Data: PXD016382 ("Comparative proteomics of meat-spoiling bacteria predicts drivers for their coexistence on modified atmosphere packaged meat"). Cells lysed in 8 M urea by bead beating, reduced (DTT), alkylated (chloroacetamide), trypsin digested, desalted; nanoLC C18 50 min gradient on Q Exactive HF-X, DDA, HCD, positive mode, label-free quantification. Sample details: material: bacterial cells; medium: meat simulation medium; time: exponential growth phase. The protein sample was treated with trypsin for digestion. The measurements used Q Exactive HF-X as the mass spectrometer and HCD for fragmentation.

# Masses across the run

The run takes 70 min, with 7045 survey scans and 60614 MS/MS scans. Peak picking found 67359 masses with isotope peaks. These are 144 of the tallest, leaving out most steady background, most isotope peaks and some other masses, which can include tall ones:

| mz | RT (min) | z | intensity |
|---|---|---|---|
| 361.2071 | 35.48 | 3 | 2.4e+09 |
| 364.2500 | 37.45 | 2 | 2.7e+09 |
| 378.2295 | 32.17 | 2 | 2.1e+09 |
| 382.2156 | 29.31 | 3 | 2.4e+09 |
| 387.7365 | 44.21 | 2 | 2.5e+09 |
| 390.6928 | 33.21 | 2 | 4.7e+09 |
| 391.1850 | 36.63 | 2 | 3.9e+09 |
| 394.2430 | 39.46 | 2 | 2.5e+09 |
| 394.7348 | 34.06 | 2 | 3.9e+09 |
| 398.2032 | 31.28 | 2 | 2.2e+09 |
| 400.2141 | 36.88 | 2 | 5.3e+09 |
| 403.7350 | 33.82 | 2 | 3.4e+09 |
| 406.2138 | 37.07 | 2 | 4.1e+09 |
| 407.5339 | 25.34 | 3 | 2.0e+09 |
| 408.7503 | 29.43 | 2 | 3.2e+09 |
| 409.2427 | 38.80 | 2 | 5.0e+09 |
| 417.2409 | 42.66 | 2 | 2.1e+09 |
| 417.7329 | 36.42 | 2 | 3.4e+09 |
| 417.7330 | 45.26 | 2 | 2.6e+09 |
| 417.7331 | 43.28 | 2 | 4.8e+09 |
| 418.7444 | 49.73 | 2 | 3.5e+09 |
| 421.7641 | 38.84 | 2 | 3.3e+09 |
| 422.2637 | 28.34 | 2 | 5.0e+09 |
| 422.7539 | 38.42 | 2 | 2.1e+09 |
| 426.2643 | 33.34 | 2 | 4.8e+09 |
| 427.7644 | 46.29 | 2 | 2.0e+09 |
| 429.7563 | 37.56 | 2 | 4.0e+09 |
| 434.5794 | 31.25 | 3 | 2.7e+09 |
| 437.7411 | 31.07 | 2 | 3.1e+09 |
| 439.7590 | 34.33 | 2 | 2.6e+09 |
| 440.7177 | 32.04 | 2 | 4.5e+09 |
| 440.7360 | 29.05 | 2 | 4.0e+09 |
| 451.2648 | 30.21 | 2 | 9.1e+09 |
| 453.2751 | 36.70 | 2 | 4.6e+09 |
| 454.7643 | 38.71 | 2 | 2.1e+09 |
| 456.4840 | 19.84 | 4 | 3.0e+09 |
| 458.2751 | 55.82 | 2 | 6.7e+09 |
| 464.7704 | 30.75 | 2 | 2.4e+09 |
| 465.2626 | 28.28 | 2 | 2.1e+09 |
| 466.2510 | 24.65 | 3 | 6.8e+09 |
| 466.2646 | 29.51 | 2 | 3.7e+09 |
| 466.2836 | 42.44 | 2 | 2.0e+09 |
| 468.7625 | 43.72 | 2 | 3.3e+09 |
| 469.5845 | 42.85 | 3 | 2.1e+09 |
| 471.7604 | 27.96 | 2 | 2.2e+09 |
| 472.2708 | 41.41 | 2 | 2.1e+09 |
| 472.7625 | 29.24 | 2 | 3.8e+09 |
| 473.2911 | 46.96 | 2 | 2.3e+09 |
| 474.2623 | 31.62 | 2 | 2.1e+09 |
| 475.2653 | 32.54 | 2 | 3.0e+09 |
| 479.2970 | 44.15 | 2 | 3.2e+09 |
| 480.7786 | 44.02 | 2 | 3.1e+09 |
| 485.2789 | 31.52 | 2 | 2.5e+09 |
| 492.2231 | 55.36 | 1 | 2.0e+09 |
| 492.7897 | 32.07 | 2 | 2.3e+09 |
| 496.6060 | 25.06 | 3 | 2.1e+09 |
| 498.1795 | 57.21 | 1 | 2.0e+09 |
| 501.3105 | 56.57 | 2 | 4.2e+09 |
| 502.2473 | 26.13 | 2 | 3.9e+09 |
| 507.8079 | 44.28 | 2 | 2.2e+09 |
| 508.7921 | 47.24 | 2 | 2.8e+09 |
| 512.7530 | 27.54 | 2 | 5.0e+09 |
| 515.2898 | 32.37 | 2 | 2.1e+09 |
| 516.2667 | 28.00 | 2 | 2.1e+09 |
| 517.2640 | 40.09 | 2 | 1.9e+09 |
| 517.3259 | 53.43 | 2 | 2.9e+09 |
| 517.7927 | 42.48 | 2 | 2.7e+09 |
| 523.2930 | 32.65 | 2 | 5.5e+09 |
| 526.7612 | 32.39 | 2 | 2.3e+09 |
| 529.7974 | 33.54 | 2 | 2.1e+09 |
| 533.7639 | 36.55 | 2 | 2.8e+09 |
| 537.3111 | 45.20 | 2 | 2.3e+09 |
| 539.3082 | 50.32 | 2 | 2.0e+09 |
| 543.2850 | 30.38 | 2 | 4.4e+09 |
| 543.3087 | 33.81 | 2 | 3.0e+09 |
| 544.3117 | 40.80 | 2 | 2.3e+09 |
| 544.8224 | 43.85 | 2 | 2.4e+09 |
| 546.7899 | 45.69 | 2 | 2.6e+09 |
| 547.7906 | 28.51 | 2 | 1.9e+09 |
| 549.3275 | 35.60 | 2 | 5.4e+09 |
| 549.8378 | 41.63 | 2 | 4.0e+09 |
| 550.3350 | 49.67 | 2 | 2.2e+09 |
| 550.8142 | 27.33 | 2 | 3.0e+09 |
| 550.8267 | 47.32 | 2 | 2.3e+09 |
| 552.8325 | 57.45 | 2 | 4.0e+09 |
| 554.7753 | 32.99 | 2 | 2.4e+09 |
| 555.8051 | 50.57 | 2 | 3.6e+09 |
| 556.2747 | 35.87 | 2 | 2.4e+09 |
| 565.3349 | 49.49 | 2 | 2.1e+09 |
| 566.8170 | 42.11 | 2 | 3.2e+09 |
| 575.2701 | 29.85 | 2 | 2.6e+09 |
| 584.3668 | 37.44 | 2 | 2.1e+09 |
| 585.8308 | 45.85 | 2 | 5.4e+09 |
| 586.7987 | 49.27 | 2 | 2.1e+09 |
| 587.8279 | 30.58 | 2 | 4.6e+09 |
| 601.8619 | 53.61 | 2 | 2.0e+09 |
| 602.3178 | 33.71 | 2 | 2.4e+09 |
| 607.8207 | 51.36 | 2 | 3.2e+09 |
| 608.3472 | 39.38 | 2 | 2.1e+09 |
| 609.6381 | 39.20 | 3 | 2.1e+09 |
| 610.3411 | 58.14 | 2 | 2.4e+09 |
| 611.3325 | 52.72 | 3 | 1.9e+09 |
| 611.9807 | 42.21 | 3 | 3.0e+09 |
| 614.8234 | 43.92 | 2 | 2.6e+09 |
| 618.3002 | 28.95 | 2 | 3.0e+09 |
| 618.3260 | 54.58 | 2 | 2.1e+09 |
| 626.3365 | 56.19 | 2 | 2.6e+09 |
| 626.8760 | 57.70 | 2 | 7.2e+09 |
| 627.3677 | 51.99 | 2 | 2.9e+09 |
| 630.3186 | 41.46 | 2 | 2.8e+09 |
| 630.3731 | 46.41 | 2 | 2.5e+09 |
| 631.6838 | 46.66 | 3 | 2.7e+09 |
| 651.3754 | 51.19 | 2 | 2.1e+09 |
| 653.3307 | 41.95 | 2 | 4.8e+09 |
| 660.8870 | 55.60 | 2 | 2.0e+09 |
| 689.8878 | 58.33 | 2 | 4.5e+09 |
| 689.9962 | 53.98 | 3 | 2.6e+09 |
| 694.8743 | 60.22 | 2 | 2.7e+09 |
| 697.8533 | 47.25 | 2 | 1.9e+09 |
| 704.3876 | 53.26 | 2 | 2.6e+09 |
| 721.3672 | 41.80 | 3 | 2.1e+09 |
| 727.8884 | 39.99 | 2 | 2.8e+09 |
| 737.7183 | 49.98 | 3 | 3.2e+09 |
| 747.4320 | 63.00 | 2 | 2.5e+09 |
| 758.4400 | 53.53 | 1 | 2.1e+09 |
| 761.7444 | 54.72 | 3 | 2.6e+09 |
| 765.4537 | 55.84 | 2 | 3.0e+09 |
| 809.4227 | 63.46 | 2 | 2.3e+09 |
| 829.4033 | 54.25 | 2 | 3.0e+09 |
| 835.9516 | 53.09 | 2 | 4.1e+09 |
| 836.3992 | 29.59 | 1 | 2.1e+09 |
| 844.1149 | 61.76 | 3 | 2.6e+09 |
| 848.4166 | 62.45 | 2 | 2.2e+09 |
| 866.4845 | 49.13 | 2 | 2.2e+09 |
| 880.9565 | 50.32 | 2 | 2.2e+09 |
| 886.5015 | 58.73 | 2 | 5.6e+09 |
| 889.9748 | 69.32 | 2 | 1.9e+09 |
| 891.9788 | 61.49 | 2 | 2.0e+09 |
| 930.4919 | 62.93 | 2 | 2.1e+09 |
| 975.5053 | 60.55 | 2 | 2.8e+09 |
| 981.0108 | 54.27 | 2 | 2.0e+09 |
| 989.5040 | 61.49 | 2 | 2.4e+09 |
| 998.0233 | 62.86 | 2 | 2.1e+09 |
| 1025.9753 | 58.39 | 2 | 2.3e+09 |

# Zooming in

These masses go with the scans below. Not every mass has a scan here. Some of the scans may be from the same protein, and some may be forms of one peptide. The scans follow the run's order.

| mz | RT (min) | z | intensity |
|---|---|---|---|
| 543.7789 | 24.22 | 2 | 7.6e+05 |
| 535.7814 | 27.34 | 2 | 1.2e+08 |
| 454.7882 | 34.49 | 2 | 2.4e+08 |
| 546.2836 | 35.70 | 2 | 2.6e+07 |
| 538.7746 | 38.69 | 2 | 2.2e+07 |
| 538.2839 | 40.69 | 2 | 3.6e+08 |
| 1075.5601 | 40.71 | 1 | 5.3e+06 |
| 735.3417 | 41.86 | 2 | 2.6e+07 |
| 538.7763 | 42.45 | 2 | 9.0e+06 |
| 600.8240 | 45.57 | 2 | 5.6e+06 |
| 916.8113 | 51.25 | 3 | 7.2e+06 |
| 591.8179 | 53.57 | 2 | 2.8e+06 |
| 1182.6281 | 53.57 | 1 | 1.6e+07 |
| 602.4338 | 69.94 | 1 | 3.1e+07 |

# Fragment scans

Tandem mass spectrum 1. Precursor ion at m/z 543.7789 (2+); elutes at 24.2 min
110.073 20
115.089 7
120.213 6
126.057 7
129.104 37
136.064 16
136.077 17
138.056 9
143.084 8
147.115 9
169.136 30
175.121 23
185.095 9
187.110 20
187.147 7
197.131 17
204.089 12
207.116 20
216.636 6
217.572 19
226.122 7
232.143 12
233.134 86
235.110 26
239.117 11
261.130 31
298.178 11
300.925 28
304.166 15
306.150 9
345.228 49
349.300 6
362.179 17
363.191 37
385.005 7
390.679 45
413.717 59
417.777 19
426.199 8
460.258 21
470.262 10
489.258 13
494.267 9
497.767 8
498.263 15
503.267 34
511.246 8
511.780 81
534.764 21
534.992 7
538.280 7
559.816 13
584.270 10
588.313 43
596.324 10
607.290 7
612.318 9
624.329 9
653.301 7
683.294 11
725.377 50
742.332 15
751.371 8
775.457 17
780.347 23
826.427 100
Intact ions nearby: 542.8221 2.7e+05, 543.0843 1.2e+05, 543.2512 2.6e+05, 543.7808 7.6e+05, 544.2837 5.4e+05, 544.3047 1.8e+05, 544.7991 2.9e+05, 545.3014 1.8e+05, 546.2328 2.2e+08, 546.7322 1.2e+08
Peptide candidates:
#1 M(+15.99)ITHQDIGR	secure, 99%
From: Translation initiation factor IF-3 (infC, A0A9Q3SZX6)
Labelled peaks:
| m/z | ion |
|---|---|
| 826.43 | y7 |
| 233.13 | a2 |
| 511.78 | prec-CH4SO++ |
| 413.72 | y7++ |
| 725.38 | y6 |
| 345.23 | y3 |
| 588.31 | y5 |
| 363.19 | y6++ |
| 261.13 | b2 |
| 175.12 | y1 |
| 460.26 | y4 |
| 110.07 | immonium H |
| 362.18 | b3 |
| 197.13 | b2-CH4SO |
| 742.33 | b6 |
| 232.14 | y2 |
| 298.18 | b3-CH4SO |
| 239.12 | int(TH) |
| 470.26 | y8++ |

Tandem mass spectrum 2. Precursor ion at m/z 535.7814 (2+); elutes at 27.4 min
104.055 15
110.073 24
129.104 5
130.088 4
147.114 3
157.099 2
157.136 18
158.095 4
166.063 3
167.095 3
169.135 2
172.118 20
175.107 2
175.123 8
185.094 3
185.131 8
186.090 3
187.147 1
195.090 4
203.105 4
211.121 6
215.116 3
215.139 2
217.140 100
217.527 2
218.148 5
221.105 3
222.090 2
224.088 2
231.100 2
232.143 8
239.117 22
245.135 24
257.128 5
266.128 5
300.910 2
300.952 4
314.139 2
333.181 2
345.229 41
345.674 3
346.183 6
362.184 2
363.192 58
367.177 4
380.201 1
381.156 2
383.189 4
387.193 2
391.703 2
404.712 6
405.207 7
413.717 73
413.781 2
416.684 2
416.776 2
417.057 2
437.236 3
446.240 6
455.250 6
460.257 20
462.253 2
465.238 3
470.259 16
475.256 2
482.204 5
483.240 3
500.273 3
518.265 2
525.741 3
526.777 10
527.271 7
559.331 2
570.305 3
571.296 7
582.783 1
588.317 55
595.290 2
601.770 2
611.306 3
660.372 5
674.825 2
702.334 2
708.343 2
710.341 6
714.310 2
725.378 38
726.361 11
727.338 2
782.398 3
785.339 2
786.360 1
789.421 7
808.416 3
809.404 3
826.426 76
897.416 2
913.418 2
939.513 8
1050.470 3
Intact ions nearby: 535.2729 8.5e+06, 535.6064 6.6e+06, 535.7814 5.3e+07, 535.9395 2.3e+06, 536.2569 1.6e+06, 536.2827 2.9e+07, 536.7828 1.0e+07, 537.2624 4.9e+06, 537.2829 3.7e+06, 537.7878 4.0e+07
Compared with scan 1, this peptide measures about 16.00 Da lighter. Recurring here: scan 1's y3, y4, y5, y6, y6++, y7, y7++ and y8++. Moved by the same mass: that scan's b2 to 245.14, b3 to 346.18.
Peptide candidates:
#1 MITHQDIGR	secure, 99%
From: Translation initiation factor IF-3 (infC, A0A9Q3SZX6)
Labelled peaks:
| m/z | ion |
|---|---|
| 217.14 | a2 |
| 826.43 | y7 |
| 413.72 | y7++ |
| 363.19 | y6++ |
| 588.32 | y5 |
| 345.23 | y3 |
| 725.38 | y6 |
| 245.14 | b2 |
| 110.07 | immonium H |
| 239.12 | int(TH) |
| 460.26 | y4 |
| 470.26 | y8++ |
| 104.06 | immonium M |
| 526.78 | prec-H2O++ |
| 175.12 | y1 |
| 232.14 | y2 |
| 939.51 | y8 |
| 527.27 | prec-NH3++ |
| 405.21 | y7-NH3++ |
| 571.30 | y5-NH3 |
| 404.71 | y7-H2O++ |
| 346.18 | b3 |
| 455.25 | a4 |
| 211.12 | int(TH-CO) |
| 482.20 | int(THQD) |
| 266.13 | int(HQ) |
| 367.18 | int(THQ) |
| 158.10 | y1-NH3 |
| 215.12 | y2-NH3 |
| 809.40 | y7-NH3 |
| 221.11 | int(TH-H2O) |
| 570.31 | y5-H2O |
| 465.24 | b4-H2O |
| 483.24 | b4 |
| 808.42 | y7-H2O |
| 611.31 | b5 |
| 381.16 | int(HQD) |

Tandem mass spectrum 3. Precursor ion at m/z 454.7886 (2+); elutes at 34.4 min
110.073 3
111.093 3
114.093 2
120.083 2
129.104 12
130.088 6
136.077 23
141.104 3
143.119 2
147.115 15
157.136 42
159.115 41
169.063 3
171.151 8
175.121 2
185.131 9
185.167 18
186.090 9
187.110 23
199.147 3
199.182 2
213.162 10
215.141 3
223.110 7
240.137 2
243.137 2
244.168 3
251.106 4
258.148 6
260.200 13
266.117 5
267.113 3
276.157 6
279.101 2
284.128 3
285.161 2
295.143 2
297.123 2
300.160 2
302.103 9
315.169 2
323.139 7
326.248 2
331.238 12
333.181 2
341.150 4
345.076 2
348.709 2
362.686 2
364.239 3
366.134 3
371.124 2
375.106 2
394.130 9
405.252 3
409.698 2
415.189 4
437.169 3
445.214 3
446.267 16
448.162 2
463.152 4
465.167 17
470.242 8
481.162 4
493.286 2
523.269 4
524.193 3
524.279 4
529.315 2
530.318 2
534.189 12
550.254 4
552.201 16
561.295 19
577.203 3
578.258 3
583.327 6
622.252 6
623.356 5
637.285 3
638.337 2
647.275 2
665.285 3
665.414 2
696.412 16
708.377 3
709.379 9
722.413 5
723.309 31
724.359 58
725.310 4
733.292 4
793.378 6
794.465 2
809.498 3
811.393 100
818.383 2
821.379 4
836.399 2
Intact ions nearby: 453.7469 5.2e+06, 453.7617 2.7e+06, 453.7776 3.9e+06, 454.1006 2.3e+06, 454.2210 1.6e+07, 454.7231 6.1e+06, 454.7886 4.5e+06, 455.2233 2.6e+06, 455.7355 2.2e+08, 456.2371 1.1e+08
Peptide candidates:
#1 VLLIHEGK	secure, 98%
From: Translation initiation factor IF-3 (infC, A0A9Q3SZX6)
Labelled peaks:
| m/z | ion |
|---|---|
| 187.11 | y2-NH3 |
| 185.17 | a2 |
| 696.41 | y6 |
| 147.12 | y1 |
| 129.10 | y1-H2O |
| 213.16 | b2 |
| 470.24 | y4 |
| 130.09 | y1-NH3 |
| 583.33 | y5 |
| 809.50 | y7 |
| 405.25 | y7++ |
| 110.07 | immonium H |
| 348.71 | y6++ |
| 333.18 | y3 |
| 326.25 | b3 |
| 315.17 | y3-H2O |

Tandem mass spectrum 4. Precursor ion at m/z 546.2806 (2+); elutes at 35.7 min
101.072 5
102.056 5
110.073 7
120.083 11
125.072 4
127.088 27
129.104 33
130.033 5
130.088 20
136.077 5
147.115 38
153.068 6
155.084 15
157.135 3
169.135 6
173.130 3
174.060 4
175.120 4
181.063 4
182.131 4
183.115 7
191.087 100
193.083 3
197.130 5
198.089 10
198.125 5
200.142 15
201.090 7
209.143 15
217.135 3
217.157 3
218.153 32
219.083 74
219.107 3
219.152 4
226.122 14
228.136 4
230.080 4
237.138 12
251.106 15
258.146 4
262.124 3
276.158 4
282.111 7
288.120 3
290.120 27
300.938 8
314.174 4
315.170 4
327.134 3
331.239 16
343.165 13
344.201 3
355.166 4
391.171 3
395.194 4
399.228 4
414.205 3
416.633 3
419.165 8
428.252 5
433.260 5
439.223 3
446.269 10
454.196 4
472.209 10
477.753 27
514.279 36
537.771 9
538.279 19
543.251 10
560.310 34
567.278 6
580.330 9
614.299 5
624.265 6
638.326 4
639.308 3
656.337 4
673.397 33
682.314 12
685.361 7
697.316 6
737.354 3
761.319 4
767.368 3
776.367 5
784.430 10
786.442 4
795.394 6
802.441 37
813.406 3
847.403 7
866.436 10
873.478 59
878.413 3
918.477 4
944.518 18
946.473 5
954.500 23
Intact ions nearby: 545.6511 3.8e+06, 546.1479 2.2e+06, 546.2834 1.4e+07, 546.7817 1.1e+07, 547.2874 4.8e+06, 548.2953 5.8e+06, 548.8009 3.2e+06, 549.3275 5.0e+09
Peptide candidates:
#1 M(+15.99)AAELNDIAK	secure, 99%
From: Translation initiation factor IF-3 (infC, A0A9Q3SZX6)
Labelled peaks:
| m/z | ion |
|---|---|
| 191.09 | a2 |
| 219.08 | b2 |
| 873.48 | y8 |
| 147.12 | y1 |
| 802.44 | y7 |
| 514.28 | prec-CH4SO++ |
| 560.31 | y5 |
| 129.10 | y1-H2O |
| 673.40 | y6 |
| 218.15 | y2 |
| 290.12 | b3 |
| 130.09 | y1-NH3 |
| 944.52 | y9 |
| 331.24 | y3 |
| 155.08 | b2-CH4SO |
| 200.14 | y2-H2O |
| 226.12 | b3-CH4SO |
| 343.17 | int(LND) |
| 784.43 | y7-H2O |
| 446.27 | y4 |
| 472.21 | int(ELND) |
| 537.77 | prec-NH3++ |
| 419.17 | b4 |
| 201.09 | int(AE) |
| 102.06 | immonium E |
| 428.25 | y4-H2O |
| 314.17 | int(AEL) |
| 228.14 | int(LN) |
| 355.17 | b4-CH4SO |
| 230.08 | int(ND) |
| 761.32 | b7 |
| 414.21 | int(NDIA) |
| 262.12 | a3 |
| 391.17 | a4 |

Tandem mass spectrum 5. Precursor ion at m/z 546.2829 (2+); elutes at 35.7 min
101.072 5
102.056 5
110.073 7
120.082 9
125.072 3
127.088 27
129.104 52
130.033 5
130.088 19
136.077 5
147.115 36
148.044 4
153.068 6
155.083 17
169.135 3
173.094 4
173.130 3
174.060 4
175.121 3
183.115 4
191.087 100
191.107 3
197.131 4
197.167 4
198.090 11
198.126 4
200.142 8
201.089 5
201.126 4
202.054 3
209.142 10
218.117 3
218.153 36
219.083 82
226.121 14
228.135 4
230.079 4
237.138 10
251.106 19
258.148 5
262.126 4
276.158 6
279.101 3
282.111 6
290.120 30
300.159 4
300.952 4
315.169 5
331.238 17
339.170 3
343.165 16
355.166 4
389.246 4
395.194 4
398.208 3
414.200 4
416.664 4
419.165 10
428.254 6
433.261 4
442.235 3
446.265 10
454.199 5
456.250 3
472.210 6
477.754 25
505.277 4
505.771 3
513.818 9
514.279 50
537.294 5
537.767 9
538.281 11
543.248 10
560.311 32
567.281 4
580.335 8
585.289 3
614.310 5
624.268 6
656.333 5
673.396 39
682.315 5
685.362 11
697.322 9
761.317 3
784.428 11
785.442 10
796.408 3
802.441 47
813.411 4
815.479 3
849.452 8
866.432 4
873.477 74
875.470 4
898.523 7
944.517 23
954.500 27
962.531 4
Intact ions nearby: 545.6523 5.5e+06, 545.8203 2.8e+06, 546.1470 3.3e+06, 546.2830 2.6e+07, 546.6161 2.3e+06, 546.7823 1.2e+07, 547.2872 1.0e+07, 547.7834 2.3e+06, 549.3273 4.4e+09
Same precursor as scan 4 and at about the same time. The peaks in common include scan 4's y2, y3, y4, y5, y6, y7, y8 and y9.
Peptide candidates:
#1 M(+15.99)AAELNDIAK	secure, 99%
From: Translation initiation factor IF-3 (infC, A0A9Q3SZX6)
Labelled peaks:
| m/z | ion |
|---|---|
| 191.09 | a2 |
| 219.08 | b2 |
| 873.48 | y8 |
| 129.10 | y1-H2O |
| 514.28 | prec-CH4SO++ |
| 802.44 | y7 |
| 673.40 | y6 |
| 147.12 | y1 |
| 218.15 | y2 |
| 560.31 | y5 |
| 290.12 | b3 |
| 944.52 | y9 |
| 130.09 | y1-NH3 |
| 331.24 | y3 |
| 155.08 | b2-CH4SO |
| 343.17 | int(LND) |
| 226.12 | b3-CH4SO |
| 784.43 | y7-H2O |
| 446.27 | y4 |
| 419.17 | b4 |
| 697.32 | b7-CH4SO |
| 537.77 | prec-NH3++ |
| 200.14 | y2-H2O |
| 428.25 | y4-H2O |
| 472.21 | int(ELND) |
| 201.09 | int(AE) |
| 102.06 | immonium E |
| 230.08 | int(ND) |
| 355.17 | b4-CH4SO |
| 201.13 | y2-NH3 |
| 228.14 | int(LN) |
| 173.09 | int(AE-CO) |
| 262.13 | a3 |
| 414.20 | int(NDIA) |
| 300.16 | int(DIA) |
| 456.25 | int(LNDI) |
| 761.32 | b7 |
Another precursor seems to contribute: KLAM(+15.99)ELLEK/2 at m/z 545.82, with y2 276.16, y3 389.25, b7 815.48, y7 849.45, y8 962.53

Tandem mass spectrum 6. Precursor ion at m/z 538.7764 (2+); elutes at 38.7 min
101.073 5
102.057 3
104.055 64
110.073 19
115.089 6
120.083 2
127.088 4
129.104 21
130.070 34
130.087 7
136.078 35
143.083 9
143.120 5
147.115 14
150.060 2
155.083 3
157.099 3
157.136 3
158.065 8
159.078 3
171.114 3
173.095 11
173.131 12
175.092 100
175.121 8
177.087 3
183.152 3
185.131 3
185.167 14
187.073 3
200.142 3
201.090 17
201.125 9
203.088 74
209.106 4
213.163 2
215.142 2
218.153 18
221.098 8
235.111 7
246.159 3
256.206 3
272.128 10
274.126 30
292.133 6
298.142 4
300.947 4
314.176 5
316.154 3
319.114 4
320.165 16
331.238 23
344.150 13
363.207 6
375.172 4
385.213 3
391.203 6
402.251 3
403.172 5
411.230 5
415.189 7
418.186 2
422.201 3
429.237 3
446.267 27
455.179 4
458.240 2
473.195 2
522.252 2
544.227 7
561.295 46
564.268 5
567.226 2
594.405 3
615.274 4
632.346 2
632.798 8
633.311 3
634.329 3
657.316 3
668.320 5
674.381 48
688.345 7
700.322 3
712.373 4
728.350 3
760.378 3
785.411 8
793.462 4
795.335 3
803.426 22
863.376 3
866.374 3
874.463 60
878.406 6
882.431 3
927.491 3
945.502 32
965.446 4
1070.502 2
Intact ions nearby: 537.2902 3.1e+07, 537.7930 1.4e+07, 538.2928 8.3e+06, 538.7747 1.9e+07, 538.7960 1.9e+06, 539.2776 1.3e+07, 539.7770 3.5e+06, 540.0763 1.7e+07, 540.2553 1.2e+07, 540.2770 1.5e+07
Relative to scan 4, the neutral mass is about 15.01 Da lighter. The peaks in common include that scan's y1, y2, y3 and y4.
Peptide candidates:
#1 MAAELN(+0.98)DIAK	secure, 99%
From: Translation initiation factor IF-3 (infC, A0A9Q3SZX6)
Labelled peaks:
| m/z | ion |
|---|---|
| 175.09 | a2 |
| 203.09 | b2 |
| 104.06 | immonium M |
| 874.46 | y8 |
| 674.38 | y6 |
| 561.30 | y5 |
| 945.50 | y9 |
| 274.13 | b3 |
| 446.27 | y4 |
| 331.24 | y3 |
| 803.43 | y7 |
| 129.10 | y1-H2O |
| 218.15 | y2 |
| 201.09 | int(AE) |
| 147.12 | y1 |
| 344.15 | int(LN(+0.98)D) |
| 173.10 | int(AE-CO) |
| 272.13 | int(AAE) |
| 143.08 | int(AA) |
| 201.13 | y2-NH3 |
| 785.41 | y7-H2O |
| 415.19 | int(N(+0.98)DIA) |
| 130.09 | y1-NH3 |
| 115.09 | int(AA-CO) |
| 403.17 | b4 |
| 314.18 | int(AEL) |
| 375.17 | a4 |
| 429.24 | y4-NH3 |
| 385.21 | int(AAEL) |
| 200.14 | y2-H2O |
| 185.13 | int(IA) |
| 157.14 | int(IA-CO) |
| 102.06 | immonium E |
| 927.49 | y9-H2O |
| 473.20 | int(ELN(+0.98)D) |

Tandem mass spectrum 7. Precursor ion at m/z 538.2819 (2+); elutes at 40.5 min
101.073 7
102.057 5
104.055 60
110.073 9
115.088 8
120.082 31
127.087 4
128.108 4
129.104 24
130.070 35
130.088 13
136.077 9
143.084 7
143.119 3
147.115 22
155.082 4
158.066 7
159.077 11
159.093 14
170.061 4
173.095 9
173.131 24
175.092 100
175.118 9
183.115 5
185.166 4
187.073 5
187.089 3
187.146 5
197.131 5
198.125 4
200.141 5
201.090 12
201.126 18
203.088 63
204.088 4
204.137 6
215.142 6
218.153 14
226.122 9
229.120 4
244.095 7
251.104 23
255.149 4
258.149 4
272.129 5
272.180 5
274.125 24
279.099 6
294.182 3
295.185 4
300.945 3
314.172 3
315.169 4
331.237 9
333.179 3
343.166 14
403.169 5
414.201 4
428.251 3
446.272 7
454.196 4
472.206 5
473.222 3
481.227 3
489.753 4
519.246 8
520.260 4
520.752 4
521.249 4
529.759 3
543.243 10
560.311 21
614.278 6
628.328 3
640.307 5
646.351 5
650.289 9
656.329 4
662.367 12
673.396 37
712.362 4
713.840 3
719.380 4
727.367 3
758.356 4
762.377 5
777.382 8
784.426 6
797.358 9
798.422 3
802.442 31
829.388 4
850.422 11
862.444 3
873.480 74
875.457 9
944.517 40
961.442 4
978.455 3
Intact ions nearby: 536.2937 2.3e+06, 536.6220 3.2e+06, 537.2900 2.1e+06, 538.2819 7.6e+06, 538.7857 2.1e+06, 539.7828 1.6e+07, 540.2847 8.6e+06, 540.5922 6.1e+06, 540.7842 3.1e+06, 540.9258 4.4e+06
Against scan 6, the neutral mass is about 0.99 Da lighter. The peaks in common include scan 6's b2, b3, b4, y1, y2 and y3. Shifted by that mass: that scan's y5 to 560.31, y6 to 673.40, y7 to 802.44, y8 to 873.48, y9 to 944.52.
Peptide candidates:
#1 MAAELNDIAK	secure, 99%
From: Translation initiation factor IF-3 (infC, A0A9Q3SZX6)
Labelled peaks:
| m/z | ion |
|---|---|
| 175.09 | a2 |
| 873.48 | y8 |
| 203.09 | b2 |
| 104.06 | immonium M |
| 944.52 | y9 |
| 673.40 | y6 |
| 802.44 | y7 |
| 274.13 | b3 |
| 129.10 | y1-H2O |
| 147.12 | y1 |
| 560.31 | y5 |
| 201.13 | y2-NH3 |
| 343.17 | int(LND) |
| 218.15 | y2 |
| 130.09 | y1-NH3 |
| 201.09 | int(AE) |
| 331.24 | y3 |
| 173.10 | int(AE-CO) |
| 115.09 | int(AA-CO) |
| 143.08 | int(AA) |
| 784.43 | y7-H2O |
| 272.13 | int(AAE) |
| 403.17 | b4 |
| 102.06 | immonium E |
| 200.14 | y2-H2O |
| 204.09 | b2 isotope |
| 414.20 | int(NDIA) |
| 229.12 | int(DI) |
| 428.25 | y4-H2O |
Another precursor seems to contribute: DYFMGEEGK/2 at m/z 538.23, with y2 204.14, b2 279.10, y3 333.18, y5 519.25, y6 650.29, y7 797.36

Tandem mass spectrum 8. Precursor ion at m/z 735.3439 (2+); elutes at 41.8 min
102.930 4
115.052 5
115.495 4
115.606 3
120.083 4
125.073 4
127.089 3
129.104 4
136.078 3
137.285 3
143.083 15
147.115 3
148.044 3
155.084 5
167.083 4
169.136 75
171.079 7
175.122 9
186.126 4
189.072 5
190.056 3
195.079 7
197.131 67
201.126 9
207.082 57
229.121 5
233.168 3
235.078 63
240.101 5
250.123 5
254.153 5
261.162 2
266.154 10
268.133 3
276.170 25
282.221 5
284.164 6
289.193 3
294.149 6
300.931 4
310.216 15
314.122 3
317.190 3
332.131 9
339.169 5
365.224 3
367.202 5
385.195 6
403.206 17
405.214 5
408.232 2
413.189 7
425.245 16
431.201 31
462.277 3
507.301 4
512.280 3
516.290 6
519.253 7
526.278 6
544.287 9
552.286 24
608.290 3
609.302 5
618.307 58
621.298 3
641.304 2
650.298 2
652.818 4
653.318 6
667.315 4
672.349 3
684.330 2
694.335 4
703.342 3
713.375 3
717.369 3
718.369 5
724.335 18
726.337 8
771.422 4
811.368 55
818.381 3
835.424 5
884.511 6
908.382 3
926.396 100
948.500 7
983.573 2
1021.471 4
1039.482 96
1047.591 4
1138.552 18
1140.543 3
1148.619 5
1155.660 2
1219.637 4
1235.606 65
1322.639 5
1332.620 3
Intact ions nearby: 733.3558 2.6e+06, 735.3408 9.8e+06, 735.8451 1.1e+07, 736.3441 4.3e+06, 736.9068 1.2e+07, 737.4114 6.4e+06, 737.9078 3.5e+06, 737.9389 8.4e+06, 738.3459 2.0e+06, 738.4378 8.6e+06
Peptide candidates:
#1 M(+15.99)SPVIDSGDFETR	secure, 99%
From: Translation initiation factor IF-3 (infC, A0A9Q3SZX6)
Labelled peaks:
| m/z | ion |
|---|---|
| 926.40 | y8 |
| 1039.48 | y9 |
| 169.14 | int(PV-CO) |
| 197.13 | int(PV) |
| 1235.61 | y11 |
| 235.08 | b2 |
| 618.31 | y11++ |
| 207.08 | a2 |
| 811.37 | y7 |
| 431.20 | b4 |
| 276.17 | y2 |
| 552.29 | y4 |
| 724.34 | y6 |
| 1138.55 | y10 |
| 403.21 | a4 |
| 425.25 | int(PVID) |
| 310.22 | int(PVI) |
| 266.15 | int(SPV-H2O) |
| 332.13 | b3 |
| 201.13 | int(ID-CO) |
| 175.12 | y1 |
| 544.29 | b5 |
| 726.34 | prec-H2O++ |
| 413.19 | b4-H2O |
| 171.08 | b2-CH4SO |
| 284.16 | int(SPV) |
| 526.28 | b5-H2O |
| 516.29 | a5 |
| 653.32 | y12-H2O++ isotope |
| 1322.64 | y12 |
| 367.20 | b4-CH4SO |
| 609.30 | y11-H2O++ |
| 229.12 | int(ID) |
| 405.21 | y3 |
| 667.32 | y5 |
| 652.82 | y12-H2O++ |
| 120.08 | immonium F |
| 1021.47 | y9-H2O |
| 314.12 | b3-H2O |
| 908.38 | y8-H2O |
| 268.13 | b3-CH4SO |
| 512.28 | int(PVIDS) |
| 703.34 | prec-CH4SO++ |
| 641.30 | b6-H2O |

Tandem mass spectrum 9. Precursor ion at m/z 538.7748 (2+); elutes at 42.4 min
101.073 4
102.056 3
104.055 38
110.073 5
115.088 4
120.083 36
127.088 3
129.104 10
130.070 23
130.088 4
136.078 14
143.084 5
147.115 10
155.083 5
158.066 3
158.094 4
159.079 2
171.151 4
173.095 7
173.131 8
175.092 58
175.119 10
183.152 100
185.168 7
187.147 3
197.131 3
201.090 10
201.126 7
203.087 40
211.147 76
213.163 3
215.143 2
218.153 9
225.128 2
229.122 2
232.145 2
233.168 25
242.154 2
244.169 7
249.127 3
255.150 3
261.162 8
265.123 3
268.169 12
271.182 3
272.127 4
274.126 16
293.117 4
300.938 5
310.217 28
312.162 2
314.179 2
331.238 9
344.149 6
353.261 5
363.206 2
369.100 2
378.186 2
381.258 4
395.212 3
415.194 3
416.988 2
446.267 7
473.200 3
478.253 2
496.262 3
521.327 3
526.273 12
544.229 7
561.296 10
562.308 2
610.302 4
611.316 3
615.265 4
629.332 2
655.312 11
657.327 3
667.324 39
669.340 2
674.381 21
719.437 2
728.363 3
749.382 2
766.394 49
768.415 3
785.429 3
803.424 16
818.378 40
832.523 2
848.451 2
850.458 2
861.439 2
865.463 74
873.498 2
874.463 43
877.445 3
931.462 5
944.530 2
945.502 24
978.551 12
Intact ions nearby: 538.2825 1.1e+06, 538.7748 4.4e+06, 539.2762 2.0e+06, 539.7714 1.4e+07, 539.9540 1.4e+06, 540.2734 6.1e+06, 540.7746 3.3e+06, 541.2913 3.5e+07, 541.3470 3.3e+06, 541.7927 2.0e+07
Same precursor as scan 6, but 4 min later. Recurring here: scan 6's y2, y3, y4, y5, y6, y7, y8 and y9.
Peptide candidates:
#1 MAAELN(+0.98)DIAK	secure, 99%
From: Translation initiation factor IF-3 (infC, A0A9Q3SZX6)
Labelled peaks:
| m/z | ion |
|---|---|
| 175.09 | a2 |
| 874.46 | y8 |
| 203.09 | b2 |
| 104.06 | immonium M |
| 945.50 | y9 |
| 674.38 | y6 |
| 274.13 | b3 |
| 803.42 | y7 |
| 147.12 | y1 |
| 129.10 | y1-H2O |
| 561.30 | y5 |
| 218.15 | y2 |
| 331.24 | y3 |
| 446.27 | y4 |
| 201.13 | y2-NH3 |
| 344.15 | int(LN(+0.98)D) |
| 130.09 | y1-NH3 |
| 272.13 | int(AAE) |
| 102.06 | immonium E |

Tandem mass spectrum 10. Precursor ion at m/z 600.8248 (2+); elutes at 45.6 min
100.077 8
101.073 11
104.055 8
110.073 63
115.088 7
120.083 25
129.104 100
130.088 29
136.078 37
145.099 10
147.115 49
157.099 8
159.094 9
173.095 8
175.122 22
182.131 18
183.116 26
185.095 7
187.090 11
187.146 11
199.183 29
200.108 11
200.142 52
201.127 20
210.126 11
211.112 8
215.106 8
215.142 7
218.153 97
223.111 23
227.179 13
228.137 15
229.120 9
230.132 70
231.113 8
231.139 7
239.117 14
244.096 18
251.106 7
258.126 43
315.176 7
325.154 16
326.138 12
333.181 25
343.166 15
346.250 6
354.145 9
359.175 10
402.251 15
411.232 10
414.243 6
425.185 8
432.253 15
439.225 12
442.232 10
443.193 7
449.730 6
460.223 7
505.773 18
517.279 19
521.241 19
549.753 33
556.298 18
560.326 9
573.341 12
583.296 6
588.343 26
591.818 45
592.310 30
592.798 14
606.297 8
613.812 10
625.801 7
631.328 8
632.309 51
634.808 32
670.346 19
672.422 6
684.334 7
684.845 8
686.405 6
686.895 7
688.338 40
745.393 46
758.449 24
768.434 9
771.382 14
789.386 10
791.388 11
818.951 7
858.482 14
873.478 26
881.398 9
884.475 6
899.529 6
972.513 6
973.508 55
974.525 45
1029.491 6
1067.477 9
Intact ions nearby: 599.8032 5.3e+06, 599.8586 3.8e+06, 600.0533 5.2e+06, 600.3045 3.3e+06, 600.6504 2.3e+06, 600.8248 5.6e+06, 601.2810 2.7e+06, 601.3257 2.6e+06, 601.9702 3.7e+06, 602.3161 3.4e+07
Peptide candidates:
#1 QVDLIN(+0.98)DNIR	secure, 99%
From: Translation initiation factor IF-3 (infC, A0A9Q3SZX6)
Labelled peaks:
| m/z | ion |
|---|---|
| 973.51 | y8 |
| 200.14 | a2 |
| 632.31 | y5 |
| 745.39 | y6 |
| 591.82 | prec-H2O++ |
| 592.31 | prec-NH3++ |
| 175.12 | y1 |
| 517.28 | y4 |
| 325.15 | b3-H2O |
| 343.17 | b3 |
| 228.14 | b2 |
| 402.25 | y3 |
| 858.48 | y7 |
| 326.14 | b3-NH3 |
| 439.23 | b4-NH3 |
| 210.13 | b2-H2O |
| 101.07 | a1 |
| 211.11 | b2-NH3 |

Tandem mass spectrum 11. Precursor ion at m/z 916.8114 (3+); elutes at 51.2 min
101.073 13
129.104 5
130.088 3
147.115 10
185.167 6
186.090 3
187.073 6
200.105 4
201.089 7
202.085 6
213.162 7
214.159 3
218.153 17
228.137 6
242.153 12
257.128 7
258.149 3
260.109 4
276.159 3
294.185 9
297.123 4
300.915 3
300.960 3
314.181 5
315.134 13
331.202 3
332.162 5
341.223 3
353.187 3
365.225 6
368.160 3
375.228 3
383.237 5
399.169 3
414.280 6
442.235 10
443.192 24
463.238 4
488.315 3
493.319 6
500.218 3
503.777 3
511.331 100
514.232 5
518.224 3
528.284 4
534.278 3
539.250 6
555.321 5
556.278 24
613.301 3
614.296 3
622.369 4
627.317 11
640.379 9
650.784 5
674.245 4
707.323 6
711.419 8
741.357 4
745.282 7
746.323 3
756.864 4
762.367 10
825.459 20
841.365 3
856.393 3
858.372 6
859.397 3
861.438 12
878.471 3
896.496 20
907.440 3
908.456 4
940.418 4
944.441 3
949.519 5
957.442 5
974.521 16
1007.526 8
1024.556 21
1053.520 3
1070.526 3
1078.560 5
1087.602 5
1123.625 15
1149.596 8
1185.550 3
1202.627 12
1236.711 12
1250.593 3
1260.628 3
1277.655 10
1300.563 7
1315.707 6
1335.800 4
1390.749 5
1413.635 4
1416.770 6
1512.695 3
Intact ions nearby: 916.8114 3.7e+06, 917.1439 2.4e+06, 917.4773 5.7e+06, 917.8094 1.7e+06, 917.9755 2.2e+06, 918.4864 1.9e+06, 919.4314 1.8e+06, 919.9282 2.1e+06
Peptide candidates:
#1 DAQQIANDSNQDLVLVQANAEPPVAK	secure, 99%
From: Translation initiation factor IF-3 (infC, A0A9Q3SZX6)
Labelled peaks:
| m/z | ion |
|---|---|
| 511.33 | y5 |
| 443.19 | b4 |
| 556.28 | b5 |
| 1024.56 | y10 |
| 896.50 | y9 |
| 825.46 | y8 |
| 218.15 | y2 |
| 1123.63 | y11 |
| 315.13 | b3 |
| 101.07 | immonium Q |
| 1236.71 | y12 |
| 242.15 | int(QI) |
| 627.32 | b6 |
| 147.12 | y1 |
| 294.19 | int(PPV) |
| 640.38 | y6 |
| 711.42 | y7 |
| 1007.53 | y10-NH3 |
| 257.13 | int(QQ) |
| 213.16 | int(LV) |
| 1300.56 | b12 |
| 414.28 | y4 |
| 187.07 | b2 |
| 202.09 | int(SN) |
| 365.23 | int(PPVA) |
| 539.25 | b5-NH3 |
| 228.14 | int(VQ) |
| 185.17 | int(LV-CO) |
| 129.10 | y1-H2O |
| 528.28 | a5 |
| 200.11 | int(AQ) |
| 297.12 | b3-H2O |
| 741.36 | b7 |
| 1413.64 | b13 |
| 622.37 | y6-H2O |
| 130.09 | y1-NH3 |
| 341.22 | int(LVQ) |
| 856.39 | b8 |
| 186.09 | int(AN) |
| 503.78 | y10-H2O++ |
| 1512.70 | b14 |
| 214.16 | int(QI-CO) |
Another precursor seems to contribute: AELQIQAEAM(+15.99)TAALVEK/2 at m/z 916.49, with b2 201.09, y2 276.16, y3 375.23, b4 442.24, y4 488.32, b5 555.32, y8 878.47, y9 949.52, y10 1078.56, y11 1149.60, y12 1277.66, y13 1390.75

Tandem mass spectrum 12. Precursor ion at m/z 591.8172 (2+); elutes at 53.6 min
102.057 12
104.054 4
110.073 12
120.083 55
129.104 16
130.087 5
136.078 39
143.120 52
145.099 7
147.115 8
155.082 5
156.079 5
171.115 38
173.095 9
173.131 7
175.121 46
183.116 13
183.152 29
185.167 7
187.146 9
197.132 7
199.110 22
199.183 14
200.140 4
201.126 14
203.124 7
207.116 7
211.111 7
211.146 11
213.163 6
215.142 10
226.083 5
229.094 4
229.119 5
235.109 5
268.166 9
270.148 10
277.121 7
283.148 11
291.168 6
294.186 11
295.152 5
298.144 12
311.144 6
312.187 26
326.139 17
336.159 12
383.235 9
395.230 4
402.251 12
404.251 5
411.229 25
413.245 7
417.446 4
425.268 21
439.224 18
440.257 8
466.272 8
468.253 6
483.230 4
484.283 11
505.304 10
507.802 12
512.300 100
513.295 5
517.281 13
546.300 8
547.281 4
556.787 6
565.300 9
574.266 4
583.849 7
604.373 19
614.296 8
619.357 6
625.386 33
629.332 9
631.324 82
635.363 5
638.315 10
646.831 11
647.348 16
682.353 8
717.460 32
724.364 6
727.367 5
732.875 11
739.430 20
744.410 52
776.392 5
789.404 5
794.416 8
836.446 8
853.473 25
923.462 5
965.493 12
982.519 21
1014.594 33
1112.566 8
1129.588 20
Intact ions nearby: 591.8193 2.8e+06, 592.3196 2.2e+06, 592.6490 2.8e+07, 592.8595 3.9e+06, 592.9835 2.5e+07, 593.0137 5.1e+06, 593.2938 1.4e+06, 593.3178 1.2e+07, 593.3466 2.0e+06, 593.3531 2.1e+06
Against scan 10, this peptide measures about 18.02 Da lighter. The peaks in common include scan 10's y1, y3 and y4.
Peptide candidates:
#1 (-17.03)-QVDLINDNIR	secure, 99%
From: Translation initiation factor IF-3 (infC, A0A9Q3SZX6)
Labelled peaks:
| m/z | ion |
|---|---|
| 631.32 | y5 |
| 744.41 | y6 |
| 175.12 | y1 |
| 411.23 | a4 |
| 439.22 | b4 |
| 326.14 | b3 |
| 517.28 | y4 |
| 183.12 | a2 |
| 298.14 | a3 |
| 402.25 | y3 |
| 614.30 | y5-NH3 |
| 211.11 | b2 |
Another precursor seems to contribute: TPITAYFENNLSLHR/3 at m/z 592.65, with b2 199.11, b4 413.25, y3 425.27, b5 484.28, y4 512.30, y5 625.39, b6 647.35, y6 739.43, b7 794.42, y7 853.47, b8 923.46, y8 982.52, y9 1129.59

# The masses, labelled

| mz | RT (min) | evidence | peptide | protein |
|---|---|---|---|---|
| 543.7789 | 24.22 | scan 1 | M(+15.99)ITHQDIGR | infC |
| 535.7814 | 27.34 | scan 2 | MITHQDIGR | infC |
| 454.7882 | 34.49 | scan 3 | VLLIHEGK | infC |
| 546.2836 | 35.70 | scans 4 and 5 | M(+15.99)AAELNDIAK | infC |
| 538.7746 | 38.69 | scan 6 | MAAELN(+0.98)DIAK | infC |
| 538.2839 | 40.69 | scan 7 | MAAELNDIAK | infC |
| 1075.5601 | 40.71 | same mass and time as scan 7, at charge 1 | MAAELNDIAK | infC |
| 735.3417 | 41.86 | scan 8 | M(+15.99)SPVIDSGDFETR | infC |
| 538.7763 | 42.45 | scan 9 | MAAELN(+0.98)DIAK | infC |
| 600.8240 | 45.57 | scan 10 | QVDLIN(+0.98)DNIR | infC |
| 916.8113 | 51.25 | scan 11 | DAQQIANDSNQDLVLVQANAEPPVAK | infC |
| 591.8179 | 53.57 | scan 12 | (-17.03)-QVDLINDNIR | infC |
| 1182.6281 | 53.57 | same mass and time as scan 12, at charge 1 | (-17.03)-QVDLINDNIR | infC |
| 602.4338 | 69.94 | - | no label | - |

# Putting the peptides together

- Scans 1, 2, 3, 4, 5, 6, 7, 8, 9, 10, 11 and 12: 6 peptides of Translation initiation factor IF-3 (infC, A0A9Q3SZX6). These scans cover residues 9-18, 22-29, 37-62, 94-106, 130-138 and 144-153 of its 175 residues.